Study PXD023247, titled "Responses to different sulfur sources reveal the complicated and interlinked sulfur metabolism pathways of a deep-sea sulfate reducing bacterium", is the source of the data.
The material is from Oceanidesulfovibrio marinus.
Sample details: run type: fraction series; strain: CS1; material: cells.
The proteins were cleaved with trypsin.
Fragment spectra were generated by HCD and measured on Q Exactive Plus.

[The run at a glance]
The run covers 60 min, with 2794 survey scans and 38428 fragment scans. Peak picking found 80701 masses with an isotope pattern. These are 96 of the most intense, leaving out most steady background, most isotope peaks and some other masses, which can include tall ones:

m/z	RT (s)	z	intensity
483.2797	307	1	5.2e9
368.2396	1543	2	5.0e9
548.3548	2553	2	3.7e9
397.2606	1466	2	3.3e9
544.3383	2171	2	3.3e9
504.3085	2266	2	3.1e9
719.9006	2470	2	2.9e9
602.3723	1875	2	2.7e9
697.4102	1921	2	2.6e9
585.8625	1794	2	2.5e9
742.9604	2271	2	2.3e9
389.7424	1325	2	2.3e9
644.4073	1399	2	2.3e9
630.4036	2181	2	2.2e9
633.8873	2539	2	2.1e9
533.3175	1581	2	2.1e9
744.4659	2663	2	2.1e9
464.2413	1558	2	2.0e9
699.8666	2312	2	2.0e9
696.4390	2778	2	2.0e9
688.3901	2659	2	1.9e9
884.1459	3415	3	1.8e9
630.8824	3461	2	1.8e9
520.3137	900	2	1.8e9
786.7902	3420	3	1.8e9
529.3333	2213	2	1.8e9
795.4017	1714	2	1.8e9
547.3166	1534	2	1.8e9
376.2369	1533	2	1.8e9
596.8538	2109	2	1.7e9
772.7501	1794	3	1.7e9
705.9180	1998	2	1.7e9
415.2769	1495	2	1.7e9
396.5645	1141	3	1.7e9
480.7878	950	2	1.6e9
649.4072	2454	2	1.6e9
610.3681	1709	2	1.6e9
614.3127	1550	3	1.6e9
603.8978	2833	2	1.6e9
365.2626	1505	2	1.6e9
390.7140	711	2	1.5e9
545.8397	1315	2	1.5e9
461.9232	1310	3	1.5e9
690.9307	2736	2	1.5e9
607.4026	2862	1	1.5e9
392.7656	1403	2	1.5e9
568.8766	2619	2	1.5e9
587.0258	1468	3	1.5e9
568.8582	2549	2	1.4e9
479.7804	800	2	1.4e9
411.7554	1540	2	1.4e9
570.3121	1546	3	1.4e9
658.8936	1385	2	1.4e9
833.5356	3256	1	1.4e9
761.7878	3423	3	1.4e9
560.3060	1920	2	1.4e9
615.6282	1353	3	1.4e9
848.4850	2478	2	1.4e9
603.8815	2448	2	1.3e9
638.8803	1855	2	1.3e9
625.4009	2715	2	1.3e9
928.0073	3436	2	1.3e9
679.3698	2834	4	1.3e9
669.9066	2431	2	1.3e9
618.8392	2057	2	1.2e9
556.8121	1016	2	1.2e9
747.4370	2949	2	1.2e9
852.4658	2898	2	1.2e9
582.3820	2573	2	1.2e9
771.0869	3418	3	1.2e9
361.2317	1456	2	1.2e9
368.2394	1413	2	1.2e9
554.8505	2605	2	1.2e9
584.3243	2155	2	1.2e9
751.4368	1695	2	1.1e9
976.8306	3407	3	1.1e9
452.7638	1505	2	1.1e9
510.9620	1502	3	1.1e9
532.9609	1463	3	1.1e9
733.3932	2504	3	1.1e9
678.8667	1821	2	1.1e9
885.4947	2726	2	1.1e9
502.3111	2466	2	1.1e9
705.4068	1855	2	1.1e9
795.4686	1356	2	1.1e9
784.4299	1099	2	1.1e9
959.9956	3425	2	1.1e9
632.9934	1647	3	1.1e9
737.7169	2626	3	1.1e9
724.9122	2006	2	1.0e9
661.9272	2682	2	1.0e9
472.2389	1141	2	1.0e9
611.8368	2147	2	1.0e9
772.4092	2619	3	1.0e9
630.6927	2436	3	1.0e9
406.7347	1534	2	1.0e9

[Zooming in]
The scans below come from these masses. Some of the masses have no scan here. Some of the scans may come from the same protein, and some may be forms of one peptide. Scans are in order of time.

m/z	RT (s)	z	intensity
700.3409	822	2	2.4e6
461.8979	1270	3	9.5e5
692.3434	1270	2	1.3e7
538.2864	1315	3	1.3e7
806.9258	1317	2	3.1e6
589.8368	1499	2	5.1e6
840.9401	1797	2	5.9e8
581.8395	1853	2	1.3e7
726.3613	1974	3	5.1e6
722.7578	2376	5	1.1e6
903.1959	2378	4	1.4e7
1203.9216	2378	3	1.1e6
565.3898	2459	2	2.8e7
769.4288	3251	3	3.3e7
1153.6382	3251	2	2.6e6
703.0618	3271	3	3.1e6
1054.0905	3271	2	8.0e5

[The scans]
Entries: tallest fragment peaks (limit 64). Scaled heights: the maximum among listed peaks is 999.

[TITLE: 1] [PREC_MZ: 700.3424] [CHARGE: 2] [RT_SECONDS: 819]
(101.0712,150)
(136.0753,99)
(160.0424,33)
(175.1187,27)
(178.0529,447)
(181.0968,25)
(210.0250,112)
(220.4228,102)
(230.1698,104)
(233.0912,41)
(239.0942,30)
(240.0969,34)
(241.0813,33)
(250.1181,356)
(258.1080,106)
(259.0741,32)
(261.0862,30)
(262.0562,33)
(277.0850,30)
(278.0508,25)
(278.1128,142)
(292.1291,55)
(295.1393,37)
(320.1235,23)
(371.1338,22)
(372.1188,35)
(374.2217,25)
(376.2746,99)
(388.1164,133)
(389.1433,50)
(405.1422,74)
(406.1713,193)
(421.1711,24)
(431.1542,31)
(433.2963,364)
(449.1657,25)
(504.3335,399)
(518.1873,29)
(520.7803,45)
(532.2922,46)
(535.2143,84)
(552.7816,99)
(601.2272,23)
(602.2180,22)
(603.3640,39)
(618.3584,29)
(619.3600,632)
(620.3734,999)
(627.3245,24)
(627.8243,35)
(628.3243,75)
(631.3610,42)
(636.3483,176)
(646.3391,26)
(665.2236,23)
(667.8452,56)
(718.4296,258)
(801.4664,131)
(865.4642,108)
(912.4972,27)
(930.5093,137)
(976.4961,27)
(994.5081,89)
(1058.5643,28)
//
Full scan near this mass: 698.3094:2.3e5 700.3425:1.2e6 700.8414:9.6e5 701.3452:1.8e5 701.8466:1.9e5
Fragment annotation: y1 at 376.2746, y2 at 433.2963, y3 at 504.3335, y4 at 619.3600, y5 at 718.4296, y6 at 865.4642, y7 at 994.5081, b2 at 278.1128, b3 at 406.1713, b4 at 535.2143, y6-CH4SO at 801.4664, y7-CH4SO at 930.5093, y7-H2O at 976.4961, y8-CH4SO at 1058.5643, y8-H2O++ at 552.7816, b2-NH3 at 261.0862, b3-NH3 at 389.1433, b4-NH3 at 518.1873, b5-NH3 at 665.2236, a2 at 250.1181, internal QE-H2O at 240.0969, internal QE at 258.1080, internal EM(+15.99)-H2O at 259.0741, internal EM(+15.99) at 277.0850, internal YQ at 292.1291, internal QEM(+15.99) at 405.1422, internal YQE at 421.1711, imm. Q at 101.0712, imm. Y at 136.0753, tag ion at 230.1698
Likeliest peptide: NYQEM(+15.99)VDAGK(+229.16)
ID confidence: near certain, 99%
Could also be: none close
Source protein: 2Fe-2S iron-sulfur cluster binding domain-containing protein (E8L03_11880, A0ABX6NH41)

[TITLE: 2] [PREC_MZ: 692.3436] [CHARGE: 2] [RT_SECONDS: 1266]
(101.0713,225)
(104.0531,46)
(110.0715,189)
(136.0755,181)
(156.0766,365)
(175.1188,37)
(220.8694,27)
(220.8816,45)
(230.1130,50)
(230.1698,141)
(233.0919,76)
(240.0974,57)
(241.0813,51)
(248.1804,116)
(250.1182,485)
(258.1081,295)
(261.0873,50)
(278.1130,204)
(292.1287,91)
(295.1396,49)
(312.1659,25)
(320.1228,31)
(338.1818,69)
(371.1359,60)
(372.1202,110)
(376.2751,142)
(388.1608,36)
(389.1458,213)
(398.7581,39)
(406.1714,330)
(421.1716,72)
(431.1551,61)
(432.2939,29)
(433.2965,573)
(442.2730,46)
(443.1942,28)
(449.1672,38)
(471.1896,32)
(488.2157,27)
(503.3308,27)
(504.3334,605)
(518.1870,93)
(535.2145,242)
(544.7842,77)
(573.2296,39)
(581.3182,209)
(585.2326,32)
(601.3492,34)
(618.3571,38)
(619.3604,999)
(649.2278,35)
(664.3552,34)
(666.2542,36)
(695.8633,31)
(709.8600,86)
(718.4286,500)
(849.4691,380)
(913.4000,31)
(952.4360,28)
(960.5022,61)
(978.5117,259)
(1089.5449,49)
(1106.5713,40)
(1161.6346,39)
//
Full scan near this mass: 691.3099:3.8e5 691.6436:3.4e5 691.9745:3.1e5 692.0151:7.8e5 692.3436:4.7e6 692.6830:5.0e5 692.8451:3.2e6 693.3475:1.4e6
Compared with scan 1, this peptide measures about 16.00 Da lighter. The peaks in common include scan 1's b2, b3, b4, y1, y2, y3, y4 and y5. Shifted by that mass: scan 1's y6 to 849.4691, y7 to 978.5117.
Fragment annotation: y1 at 376.2751, y2 at 433.2965, y3 at 504.3334, y4 at 619.3604, y5 at 718.4286, y6 at 849.4691, y7 at 978.5117, y8 at 1106.5713, b2 at 278.1130, b3 at 406.1714, b4 at 535.2145, b5 at 666.2542, y4-H2O at 601.3492, y7-H2O at 960.5022, y8-NH3 at 1089.5449, y8-H2O++ at 544.7842, b2-NH3 at 261.0873, b3-H2O at 388.1608, b3-NH3 at 389.1458, b4-NH3 at 518.1870, b5-NH3 at 649.2278, a2 at 250.1182, internal QE-CO at 230.1130, internal QE-H2O at 240.0974, internal QE at 258.1081, internal YQ at 292.1287, internal YQE at 421.1716, internal QEMV at 488.2157, imm. Q at 101.0713, imm. M at 104.0531, imm. Y at 136.0755, tag ion at 230.1698
Likeliest peptide: NYQEMVDAGK(+229.16)
ID confidence: near certain, 99%
Could also be: none close
Source protein: 2Fe-2S iron-sulfur cluster binding domain-containing protein (E8L03_11880, A0ABX6NH41)

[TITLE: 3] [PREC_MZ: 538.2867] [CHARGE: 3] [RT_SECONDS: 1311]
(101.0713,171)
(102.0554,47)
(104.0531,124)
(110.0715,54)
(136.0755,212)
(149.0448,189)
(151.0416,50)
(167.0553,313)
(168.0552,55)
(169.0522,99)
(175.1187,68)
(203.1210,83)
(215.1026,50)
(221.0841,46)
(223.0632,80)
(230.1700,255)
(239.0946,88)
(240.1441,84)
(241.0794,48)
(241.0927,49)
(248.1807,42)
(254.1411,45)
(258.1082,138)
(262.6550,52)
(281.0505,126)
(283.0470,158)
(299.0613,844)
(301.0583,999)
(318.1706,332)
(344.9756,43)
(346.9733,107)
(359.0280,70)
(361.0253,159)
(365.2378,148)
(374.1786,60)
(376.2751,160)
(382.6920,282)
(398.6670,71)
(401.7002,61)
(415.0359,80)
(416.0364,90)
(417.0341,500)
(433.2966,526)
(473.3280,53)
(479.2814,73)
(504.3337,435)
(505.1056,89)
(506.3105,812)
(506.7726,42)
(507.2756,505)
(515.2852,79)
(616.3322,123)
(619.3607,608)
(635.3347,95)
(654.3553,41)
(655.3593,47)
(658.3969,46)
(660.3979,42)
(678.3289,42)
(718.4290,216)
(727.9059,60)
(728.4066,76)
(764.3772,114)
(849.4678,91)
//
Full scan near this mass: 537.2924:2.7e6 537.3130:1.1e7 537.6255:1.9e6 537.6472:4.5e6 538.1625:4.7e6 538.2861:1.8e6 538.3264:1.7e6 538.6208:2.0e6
Compared with scan 2, the neutral mass is about 229.17 Da heavier. Shared peaks include scan 2's y1, y2, y3, y4, y5 and y6. Shifted by that mass: that scan's b2 to 507.2756, b3 to 635.3347, b4 to 764.3772.
Fragment annotation: y1 at 376.2751, y2 at 433.2966, y3 at 504.3337, y4 at 619.3607, y5 at 718.4290, y6 at 849.4678, b2 at 507.2756, b3 at 635.3347, b4 at 764.3772, a2 at 479.2814, imm. Q at 101.0713, imm. E at 102.0554, imm. M at 104.0531, imm. Y at 136.0755, tag ion at 230.1700
Likeliest peptide: (+229.16)-NYQEMVDAGK(+229.16)
ID confidence: near certain, 99%
Could also be: none close
Source protein: 2Fe-2S iron-sulfur cluster binding domain-containing protein (E8L03_11880, A0ABX6NH41)

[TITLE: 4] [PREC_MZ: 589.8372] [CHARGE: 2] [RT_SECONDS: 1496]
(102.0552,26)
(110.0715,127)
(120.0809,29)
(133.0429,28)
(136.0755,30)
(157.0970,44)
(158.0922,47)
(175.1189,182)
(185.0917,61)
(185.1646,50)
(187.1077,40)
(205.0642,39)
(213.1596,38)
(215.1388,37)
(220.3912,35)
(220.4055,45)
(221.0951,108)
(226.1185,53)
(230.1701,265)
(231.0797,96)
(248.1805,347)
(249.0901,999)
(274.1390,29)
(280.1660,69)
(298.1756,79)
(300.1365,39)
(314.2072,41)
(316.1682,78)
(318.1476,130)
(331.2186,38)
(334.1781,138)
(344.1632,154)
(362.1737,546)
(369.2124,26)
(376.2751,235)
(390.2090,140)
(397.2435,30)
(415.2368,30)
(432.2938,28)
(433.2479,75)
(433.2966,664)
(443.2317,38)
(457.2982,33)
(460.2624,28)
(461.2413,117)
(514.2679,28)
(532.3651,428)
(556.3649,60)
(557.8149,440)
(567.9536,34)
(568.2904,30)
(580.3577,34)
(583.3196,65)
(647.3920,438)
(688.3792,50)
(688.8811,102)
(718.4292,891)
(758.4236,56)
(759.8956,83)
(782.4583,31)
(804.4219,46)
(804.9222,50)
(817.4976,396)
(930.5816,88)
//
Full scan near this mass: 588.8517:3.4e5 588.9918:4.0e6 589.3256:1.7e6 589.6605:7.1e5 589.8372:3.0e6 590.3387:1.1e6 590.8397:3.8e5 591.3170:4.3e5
Fragment annotation: y1 at 376.2751, y2 at 433.2966, y3 at 532.3651, y4 at 647.3920, y5 at 718.4292, y6 at 817.4976, y7 at 930.5816, b2 at 249.0901, b3 at 362.1737, b4 at 461.2413, b2-CH4SO at 185.0917, b2-H2O at 231.0797, b3-CH4SO at 298.1756, b3-H2O at 344.1632, b4-CH4SO at 397.2435, b4-H2O at 443.2317, b5-H2O at 514.2679, a2 at 221.0951, a3 at 334.1781, a4 at 433.2479, internal VG at 157.0970, internal LV-CO at 185.1646, internal LV at 213.1596, internal TL at 215.1388, internal TLV at 314.2072, tag ion at 230.1701
Likeliest peptide: M(+15.99)TLVADVGK(+229.16)
ID confidence: near certain, 99%
Could also be: none close
Source protein: 2Fe-2S iron-sulfur cluster binding domain-containing protein (E8L03_11880, A0ABX6NH41)

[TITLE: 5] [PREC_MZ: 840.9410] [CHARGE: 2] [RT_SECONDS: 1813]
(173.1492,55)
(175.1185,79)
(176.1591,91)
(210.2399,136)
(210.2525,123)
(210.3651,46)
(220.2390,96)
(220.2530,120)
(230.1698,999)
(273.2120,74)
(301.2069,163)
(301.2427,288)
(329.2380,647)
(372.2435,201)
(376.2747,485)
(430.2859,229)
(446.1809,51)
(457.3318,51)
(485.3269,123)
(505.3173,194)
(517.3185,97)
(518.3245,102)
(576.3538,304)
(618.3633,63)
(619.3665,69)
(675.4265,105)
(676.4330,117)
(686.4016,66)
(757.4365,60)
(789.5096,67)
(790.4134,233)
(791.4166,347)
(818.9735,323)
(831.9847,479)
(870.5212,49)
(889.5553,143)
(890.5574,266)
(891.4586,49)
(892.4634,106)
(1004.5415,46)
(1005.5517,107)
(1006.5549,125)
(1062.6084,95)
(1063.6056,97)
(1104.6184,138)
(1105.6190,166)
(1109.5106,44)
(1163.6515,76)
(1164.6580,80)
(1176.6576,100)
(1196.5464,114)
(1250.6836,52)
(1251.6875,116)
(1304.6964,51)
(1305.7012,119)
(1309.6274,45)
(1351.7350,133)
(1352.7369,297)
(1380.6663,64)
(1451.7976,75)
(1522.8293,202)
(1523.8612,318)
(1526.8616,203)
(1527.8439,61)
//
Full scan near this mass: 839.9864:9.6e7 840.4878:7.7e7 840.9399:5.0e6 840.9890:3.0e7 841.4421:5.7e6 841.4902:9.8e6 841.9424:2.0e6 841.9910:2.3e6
Fragment annotation: y1 at 175.1185, y10 at 1109.5106, y11 at 1196.5464, y12 at 1309.6274, y13 at 1380.6663, b1 at 301.2069, b2 at 372.2435, b3 at 485.3269, b5 at 686.4016, b6 at 757.4365, b7 at 870.5212, y4-NH3 at 446.1809, a1 at 273.2120, a3 at 457.3318, tag ion at 230.1698
Likeliest peptide: (+229.16)-AAISNAIYNAC(+57.02)GAR
ID confidence: very likely, 90%
Could also be: none close
Source protein: 2Fe-2S iron-sulfur cluster binding domain-containing protein (E8L03_11880, A0ABX6NH41)

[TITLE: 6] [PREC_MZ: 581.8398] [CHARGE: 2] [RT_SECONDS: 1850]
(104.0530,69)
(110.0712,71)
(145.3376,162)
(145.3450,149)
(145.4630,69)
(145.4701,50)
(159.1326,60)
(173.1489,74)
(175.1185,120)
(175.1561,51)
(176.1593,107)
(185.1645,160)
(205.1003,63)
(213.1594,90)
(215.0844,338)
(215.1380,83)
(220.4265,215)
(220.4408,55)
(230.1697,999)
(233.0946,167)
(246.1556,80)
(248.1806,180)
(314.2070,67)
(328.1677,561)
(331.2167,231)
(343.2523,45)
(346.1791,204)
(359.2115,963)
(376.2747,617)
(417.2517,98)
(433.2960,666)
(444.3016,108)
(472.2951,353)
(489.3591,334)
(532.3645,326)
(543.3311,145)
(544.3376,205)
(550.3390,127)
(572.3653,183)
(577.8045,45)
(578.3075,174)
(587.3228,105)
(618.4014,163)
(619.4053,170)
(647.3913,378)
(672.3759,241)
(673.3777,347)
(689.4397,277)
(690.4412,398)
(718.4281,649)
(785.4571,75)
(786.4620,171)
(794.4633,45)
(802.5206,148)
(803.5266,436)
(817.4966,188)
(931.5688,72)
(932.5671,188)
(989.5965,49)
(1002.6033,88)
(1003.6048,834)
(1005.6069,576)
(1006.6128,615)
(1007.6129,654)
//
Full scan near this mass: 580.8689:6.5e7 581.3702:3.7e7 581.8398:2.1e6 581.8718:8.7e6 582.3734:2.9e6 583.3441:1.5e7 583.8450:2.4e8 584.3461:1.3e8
Against scan 4, the neutral mass is about 15.99 Da lighter. Shared peaks include scan 4's y1, y2, y3, y4, y5 and y6. Moved by the same mass: that scan's b2 to 233.0946, b3 to 346.1791.
Fragment annotation: y1 at 376.2747, y2 at 433.2960, y3 at 532.3645, y4 at 647.3913, y5 at 718.4281, y6 at 817.4966, b2 at 233.0946, b3 at 346.1791, b2-H2O at 215.0844, b3-H2O at 328.1677, a2 at 205.1003, internal TLV at 314.2070, imm. M at 104.0530, tag ion at 230.1697
Likeliest peptide: MTLVADVGK(+229.16)
ID confidence: near certain, 99%
Could also be: none close
Source protein: 2Fe-2S iron-sulfur cluster binding domain-containing protein (E8L03_11880, A0ABX6NH41)

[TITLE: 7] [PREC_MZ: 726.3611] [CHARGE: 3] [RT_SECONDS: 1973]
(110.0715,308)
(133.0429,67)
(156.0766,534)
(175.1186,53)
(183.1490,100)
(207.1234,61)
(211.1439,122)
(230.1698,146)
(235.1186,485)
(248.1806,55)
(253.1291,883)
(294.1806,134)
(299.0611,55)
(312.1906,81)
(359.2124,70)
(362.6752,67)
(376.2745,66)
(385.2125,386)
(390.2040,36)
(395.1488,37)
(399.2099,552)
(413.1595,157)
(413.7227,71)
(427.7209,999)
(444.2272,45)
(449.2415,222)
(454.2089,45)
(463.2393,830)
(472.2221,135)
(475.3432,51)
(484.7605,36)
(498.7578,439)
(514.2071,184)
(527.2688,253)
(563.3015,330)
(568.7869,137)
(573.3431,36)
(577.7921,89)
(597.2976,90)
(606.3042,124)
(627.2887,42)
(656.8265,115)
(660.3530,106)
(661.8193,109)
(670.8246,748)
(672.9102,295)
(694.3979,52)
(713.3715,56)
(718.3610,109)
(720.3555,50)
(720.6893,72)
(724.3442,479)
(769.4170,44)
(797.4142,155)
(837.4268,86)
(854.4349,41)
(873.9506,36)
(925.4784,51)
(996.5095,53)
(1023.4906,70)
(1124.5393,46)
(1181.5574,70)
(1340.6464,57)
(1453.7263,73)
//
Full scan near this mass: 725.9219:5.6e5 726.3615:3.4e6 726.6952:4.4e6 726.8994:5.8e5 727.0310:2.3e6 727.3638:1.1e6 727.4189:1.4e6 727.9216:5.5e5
Fragment annotation: y1 at 156.0766, y2 at 253.1291, y3 at 413.1595, y4 at 514.2071, y5 at 627.2887, y6 at 724.3442, y6++ at 362.6752, y7 at 837.4268, y9 at 1023.4906, y10 at 1124.5393, y11 at 1181.5574, b1 at 359.2124, b3 at 563.3015, b4 at 660.3530, b5 at 797.4142, b5++ at 399.2099, b6 at 854.4349, b6++ at 427.7209, b7 at 925.4784, b7++ at 463.2393, b8 at 996.5095, b8++ at 498.7578, b9++ at 527.2688, b10++ at 577.7921, b11++ at 606.3042, b12 at 1340.6464, b12++ at 670.8246, b13 at 1453.7263, y2-H2O at 235.1186, y3-H2O at 395.1488, b5-H2O++ at 390.2040, b10-H2O++ at 568.7869, b11-H2O++ at 597.2976, b12-H2O++ at 661.8193, b13-H2O++ at 718.3610, b16-H2O++ at 873.9506, a5 at 769.4170, prec-H2O+++ at 720.3555, prec-NH3+++ at 720.6893, internal LP-CO at 183.1490, internal LP at 211.1439, internal PLT-H2O at 294.1806, internal PLT at 312.1906, internal PLTC(+57.02) at 472.2221, imm. H at 110.0715, imm. C(cam) at 133.0429, tag ion at 230.1698
Likeliest peptide: (+229.16)-EFGPHGAAGTGELPLTC(+57.02)PH
ID confidence: near certain, 99%
Could also be: none close
Source protein: 2Fe-2S iron-sulfur cluster binding domain-containing protein (E8L03_11880, A0ABX6NH41)

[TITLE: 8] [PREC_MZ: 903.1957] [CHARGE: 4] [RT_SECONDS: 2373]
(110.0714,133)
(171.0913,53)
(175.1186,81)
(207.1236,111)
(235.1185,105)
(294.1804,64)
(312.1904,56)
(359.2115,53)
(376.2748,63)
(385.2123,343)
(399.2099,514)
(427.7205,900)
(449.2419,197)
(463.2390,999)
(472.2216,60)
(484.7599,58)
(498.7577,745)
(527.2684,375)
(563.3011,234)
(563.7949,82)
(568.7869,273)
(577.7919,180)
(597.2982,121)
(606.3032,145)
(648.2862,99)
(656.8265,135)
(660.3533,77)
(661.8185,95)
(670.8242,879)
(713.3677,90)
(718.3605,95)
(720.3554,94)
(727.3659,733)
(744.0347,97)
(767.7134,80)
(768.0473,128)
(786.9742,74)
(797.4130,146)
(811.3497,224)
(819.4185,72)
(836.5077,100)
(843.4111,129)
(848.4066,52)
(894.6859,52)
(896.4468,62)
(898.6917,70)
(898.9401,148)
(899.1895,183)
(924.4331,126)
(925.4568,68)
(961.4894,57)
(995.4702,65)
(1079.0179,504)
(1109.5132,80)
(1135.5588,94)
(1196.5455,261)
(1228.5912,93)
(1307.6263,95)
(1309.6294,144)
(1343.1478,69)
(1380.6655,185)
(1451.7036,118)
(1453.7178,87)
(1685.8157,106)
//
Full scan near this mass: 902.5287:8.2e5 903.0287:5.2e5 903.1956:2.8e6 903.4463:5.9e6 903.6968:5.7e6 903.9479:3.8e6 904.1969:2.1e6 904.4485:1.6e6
Compared with scan 7, the neutral mass is about 1432.69 Da heavier. The peaks in common include that scan's b6++, b7++, b8++, b9++, b10++, b11++, b12++ and b13. Moved by the same mass, divided by the ion's charge: scan 7's y2 to 1685.8157 (y16 here), y6++ to 1079.0179 (y20++ here).
Fragment annotation: y1 at 175.1186, y6 at 648.2862, y7 at 811.3497, y8 at 924.4331, y9 at 995.4702, y10 at 1109.5132, y11 at 1196.5455, y12 at 1309.6294, y13 at 1380.6655, y14 at 1451.7036, y16 at 1685.8157, y16++ at 843.4111, y20++ at 1079.0179, y21++ at 1135.5588, y23++ at 1228.5912, y25++ at 1307.6263, y26++ at 1343.1478, b1 at 359.2115, b3 at 563.3011, b4 at 660.3533, b5 at 797.4130, b5++ at 399.2099, b6++ at 427.7205, b7++ at 463.2390, b8++ at 498.7577, b9++ at 527.2684, b10++ at 577.7919, b11++ at 606.3032, b12++ at 670.8242, b13 at 1453.7178, b13++ at 727.3659, b19+++ at 720.3554, b20+++ at 744.0347, b21+++ at 767.7134, b10-H2O++ at 568.7869, b11-H2O++ at 597.2982, b12-H2O++ at 661.8185, b13-H2O++ at 718.3605, prec-H2O++++ at 898.6917, prec-NH3++++ at 898.9401, internal PH-CO at 207.1236, internal PH at 235.1185, internal PLT-H2O at 294.1804, internal PLT at 312.1904, internal PLTC(+57.02) at 472.2216, imm. H at 110.0714, b21+++ isotope at 768.0473, prec-NH3++++ isotope at 899.1895
Likeliest peptide: (+229.16)-EFGPHGAAGTGELPLTC(+57.02)PHAAISNAIYNAC(+57.02)GAR
ID confidence: near certain, 99%
Could also be: none close
Source protein: 2Fe-2S iron-sulfur cluster binding domain-containing protein (E8L03_11880, A0ABX6NH41)

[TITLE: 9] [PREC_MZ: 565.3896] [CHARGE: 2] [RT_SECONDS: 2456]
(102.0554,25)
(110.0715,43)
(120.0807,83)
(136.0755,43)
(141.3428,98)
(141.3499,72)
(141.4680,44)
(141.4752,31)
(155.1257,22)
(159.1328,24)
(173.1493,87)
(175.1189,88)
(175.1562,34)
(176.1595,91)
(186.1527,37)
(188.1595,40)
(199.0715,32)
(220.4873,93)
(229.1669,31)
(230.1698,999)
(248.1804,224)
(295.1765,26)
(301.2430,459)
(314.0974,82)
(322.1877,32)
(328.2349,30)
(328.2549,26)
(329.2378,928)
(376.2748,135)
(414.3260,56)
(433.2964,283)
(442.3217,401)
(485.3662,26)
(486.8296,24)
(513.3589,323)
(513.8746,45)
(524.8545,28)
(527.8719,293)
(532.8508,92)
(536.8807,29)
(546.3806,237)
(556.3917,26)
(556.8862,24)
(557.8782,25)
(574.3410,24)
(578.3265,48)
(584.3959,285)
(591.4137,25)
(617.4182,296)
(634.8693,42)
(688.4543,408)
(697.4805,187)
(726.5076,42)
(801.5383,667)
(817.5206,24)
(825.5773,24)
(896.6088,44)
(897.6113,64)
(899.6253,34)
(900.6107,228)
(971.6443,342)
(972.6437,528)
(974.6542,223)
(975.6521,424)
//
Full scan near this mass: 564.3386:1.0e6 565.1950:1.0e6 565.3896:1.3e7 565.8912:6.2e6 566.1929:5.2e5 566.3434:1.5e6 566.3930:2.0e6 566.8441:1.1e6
Fragment annotation: y2 at 433.2964, y3 at 546.3806, y4 at 617.4182, y5 at 688.4543, y6 at 801.5383, b1 at 329.2378, b2 at 442.3217, b3 at 513.3589, b4 at 584.3959, b5 at 697.4805, b6++ at 527.8719, a1 at 301.2430, a2 at 414.3260, a3 at 485.3662, tag ion at 230.1698
Likeliest peptide: (+229.16)-VLAALK(+229.16)G
ID confidence: very likely, 90%
Could also be: none close
Source protein: 2Fe-2S iron-sulfur cluster binding domain-containing protein (E8L03_11880, A0ABX6NH41)

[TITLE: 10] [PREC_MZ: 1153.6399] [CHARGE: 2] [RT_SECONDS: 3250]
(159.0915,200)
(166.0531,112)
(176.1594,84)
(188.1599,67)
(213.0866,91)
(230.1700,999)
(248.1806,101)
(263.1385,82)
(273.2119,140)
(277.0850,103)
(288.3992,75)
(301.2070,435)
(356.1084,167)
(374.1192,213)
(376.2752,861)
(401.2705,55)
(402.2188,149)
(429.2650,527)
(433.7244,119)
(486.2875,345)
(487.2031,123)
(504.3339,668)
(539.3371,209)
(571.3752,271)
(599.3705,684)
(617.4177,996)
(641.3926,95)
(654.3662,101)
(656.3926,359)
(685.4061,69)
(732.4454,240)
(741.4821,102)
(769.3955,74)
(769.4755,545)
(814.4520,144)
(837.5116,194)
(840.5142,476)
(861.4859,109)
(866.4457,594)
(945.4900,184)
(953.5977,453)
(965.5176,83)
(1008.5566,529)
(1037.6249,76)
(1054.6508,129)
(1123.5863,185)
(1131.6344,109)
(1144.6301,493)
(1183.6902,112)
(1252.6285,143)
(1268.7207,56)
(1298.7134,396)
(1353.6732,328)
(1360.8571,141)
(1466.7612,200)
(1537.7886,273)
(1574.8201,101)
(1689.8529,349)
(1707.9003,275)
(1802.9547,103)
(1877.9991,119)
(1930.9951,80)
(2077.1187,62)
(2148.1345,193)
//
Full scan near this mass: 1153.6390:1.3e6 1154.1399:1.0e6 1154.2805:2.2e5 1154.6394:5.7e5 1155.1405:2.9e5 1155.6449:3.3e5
Fragment annotation: y1 at 376.2752, y2 at 504.3339, y3 at 617.4177, y4 at 732.4454, y5 at 861.4859, y6 at 1008.5566, y7 at 1123.5863, y8 at 1252.6285, y9 at 1353.6732, y10 at 1466.7612, y11 at 1537.7886, y11++ at 769.3955, y13 at 1707.9003, y15 at 1877.9991, b1 at 301.2070, b2 at 429.2650, b3 at 486.2875, b4 at 599.3705, b5 at 656.3926, b6 at 769.4755, b7 at 840.5142, b8 at 953.5977, b9 at 1054.6508, b10 at 1183.6902, b11 at 1298.7134, b13 at 1574.8201, b14 at 1689.8529, b16 at 1930.9951, b9-NH3 at 1037.6249, a1 at 273.2119, a2 at 401.2705, a4 at 571.3752, a6 at 741.4821, prec-H2O++ at 1144.6301, tag ion at 230.1700
Likeliest peptide: (+229.16)-AQGIGLALTEDFEDIQK(+229.16)
ID confidence: near certain, 99%
Could also be: none close
Source protein: 2Fe-2S iron-sulfur cluster binding domain-containing protein (E8L03_11880, A0ABX6NH41)

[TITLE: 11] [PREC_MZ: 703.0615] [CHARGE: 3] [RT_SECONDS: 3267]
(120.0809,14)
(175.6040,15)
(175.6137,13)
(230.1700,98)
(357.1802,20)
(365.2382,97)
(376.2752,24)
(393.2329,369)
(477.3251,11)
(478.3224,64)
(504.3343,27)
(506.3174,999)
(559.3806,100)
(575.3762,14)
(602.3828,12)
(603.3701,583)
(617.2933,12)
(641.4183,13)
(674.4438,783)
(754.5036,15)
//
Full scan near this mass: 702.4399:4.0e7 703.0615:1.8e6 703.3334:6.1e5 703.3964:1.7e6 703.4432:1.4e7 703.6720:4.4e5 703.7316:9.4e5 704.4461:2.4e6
Against scan 10, this peptide measures about 199.10 Da lighter. The peaks in common include that scan's y1 and y2. Moved by the same mass: that scan's b7 to 641.4183 (b5 here), b8 to 754.5036 (b6 here).
Fragment annotation: y1 at 376.2752, y2 at 504.3343, b5 at 641.4183, b6 at 754.5036, imm. F at 120.0809, tag ion at 230.1700
Likeliest peptide: (+229.16)-GIGLALTEDFEDIQK(+229.16)
ID confidence: likely, 80%
Could also be: none close
Source protein: 2Fe-2S iron-sulfur cluster binding domain-containing protein (E8L03_11880, A0ABX6NH41), if the peptide is right

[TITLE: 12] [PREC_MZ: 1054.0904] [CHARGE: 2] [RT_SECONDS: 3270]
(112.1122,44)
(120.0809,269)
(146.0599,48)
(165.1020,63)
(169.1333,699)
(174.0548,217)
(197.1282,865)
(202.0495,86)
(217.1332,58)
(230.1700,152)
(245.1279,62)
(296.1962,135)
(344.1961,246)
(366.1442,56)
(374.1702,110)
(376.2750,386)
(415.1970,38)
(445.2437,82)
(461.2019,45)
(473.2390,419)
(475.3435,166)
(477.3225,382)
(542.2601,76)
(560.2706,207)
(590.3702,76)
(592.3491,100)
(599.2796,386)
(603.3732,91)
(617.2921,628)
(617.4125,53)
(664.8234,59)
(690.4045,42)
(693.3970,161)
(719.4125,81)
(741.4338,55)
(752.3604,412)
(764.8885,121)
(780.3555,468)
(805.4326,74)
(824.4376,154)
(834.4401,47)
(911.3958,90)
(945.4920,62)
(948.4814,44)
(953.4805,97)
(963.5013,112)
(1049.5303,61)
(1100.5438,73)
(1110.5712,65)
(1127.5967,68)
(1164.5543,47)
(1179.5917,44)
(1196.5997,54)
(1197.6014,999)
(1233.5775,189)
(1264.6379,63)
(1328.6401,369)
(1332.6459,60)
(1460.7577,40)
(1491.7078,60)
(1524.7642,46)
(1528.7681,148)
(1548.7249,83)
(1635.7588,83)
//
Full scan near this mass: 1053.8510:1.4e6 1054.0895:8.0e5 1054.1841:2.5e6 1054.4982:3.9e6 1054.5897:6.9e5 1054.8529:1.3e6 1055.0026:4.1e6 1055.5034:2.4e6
Fragment annotation: none made
Likeliest peptide: no peptide assigned

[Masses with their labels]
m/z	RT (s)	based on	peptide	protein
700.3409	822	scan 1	NYQEM(+15.99)VDAGK(+229.16)	2Fe-2S iron-sulfur cluster binding domain-containing protein (A0ABX6NH41)
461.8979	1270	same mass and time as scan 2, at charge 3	NYQEMVDAGK(+229.16)	2Fe-2S iron-sulfur cluster binding domain-containing protein (A0ABX6NH41)
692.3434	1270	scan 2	NYQEMVDAGK(+229.16)	2Fe-2S iron-sulfur cluster binding domain-containing protein (A0ABX6NH41)
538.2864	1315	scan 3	(+229.16)-NYQEMVDAGK(+229.16)	2Fe-2S iron-sulfur cluster binding domain-containing protein (A0ABX6NH41)
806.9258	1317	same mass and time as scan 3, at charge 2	(+229.16)-NYQEMVDAGK(+229.16)	2Fe-2S iron-sulfur cluster binding domain-containing protein (A0ABX6NH41)
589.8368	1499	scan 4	M(+15.99)TLVADVGK(+229.16)	2Fe-2S iron-sulfur cluster binding domain-containing protein (A0ABX6NH41)
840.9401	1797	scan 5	(+229.16)-AAISNAIYNAC(+57.02)GAR	2Fe-2S iron-sulfur cluster binding domain-containing protein (A0ABX6NH41)
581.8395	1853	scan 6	MTLVADVGK(+229.16)	2Fe-2S iron-sulfur cluster binding domain-containing protein (A0ABX6NH41)
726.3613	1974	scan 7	(+229.16)-EFGPHGAAGTGELPLTC(+57.02)PH	2Fe-2S iron-sulfur cluster binding domain-containing protein (A0ABX6NH41)
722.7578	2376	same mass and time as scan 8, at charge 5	(+229.16)-EFGPHGAAGTGELPLTC(+57.02)PHAAISNAIYNAC(+57.02)GAR	2Fe-2S iron-sulfur cluster binding domain-containing protein (A0ABX6NH41)
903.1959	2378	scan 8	(+229.16)-EFGPHGAAGTGELPLTC(+57.02)PHAAISNAIYNAC(+57.02)GAR	2Fe-2S iron-sulfur cluster binding domain-containing protein (A0ABX6NH41)
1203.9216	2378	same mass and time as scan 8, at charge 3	(+229.16)-EFGPHGAAGTGELPLTC(+57.02)PHAAISNAIYNAC(+57.02)GAR	2Fe-2S iron-sulfur cluster binding domain-containing protein (A0ABX6NH41)
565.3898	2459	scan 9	(+229.16)-VLAALK(+229.16)G	2Fe-2S iron-sulfur cluster binding domain-containing protein (A0ABX6NH41)
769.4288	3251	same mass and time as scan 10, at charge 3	(+229.16)-AQGIGLALTEDFEDIQK(+229.16)	2Fe-2S iron-sulfur cluster binding domain-containing protein (A0ABX6NH41)
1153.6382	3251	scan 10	(+229.16)-AQGIGLALTEDFEDIQK(+229.16)	2Fe-2S iron-sulfur cluster binding domain-containing protein (A0ABX6NH41)
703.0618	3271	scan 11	(+229.16)-GIGLALTEDFEDIQK(+229.16) (uncertain)	2Fe-2S iron-sulfur cluster binding domain-containing protein (A0ABX6NH41), if the peptide is right
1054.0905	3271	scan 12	unlabelled	-

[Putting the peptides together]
- Scans 1, 2, 3, 4, 5, 6, 7, 8, 9 and 10: 7 peptides of 2Fe-2S iron-sulfur cluster binding domain-containing protein (E8L03_11880, A0ABX6NH41). These scans cover residues 728-737, 789-797, 813-829, 858-890 and 901-907 of its 907 residues. Scan 11 may belong here too.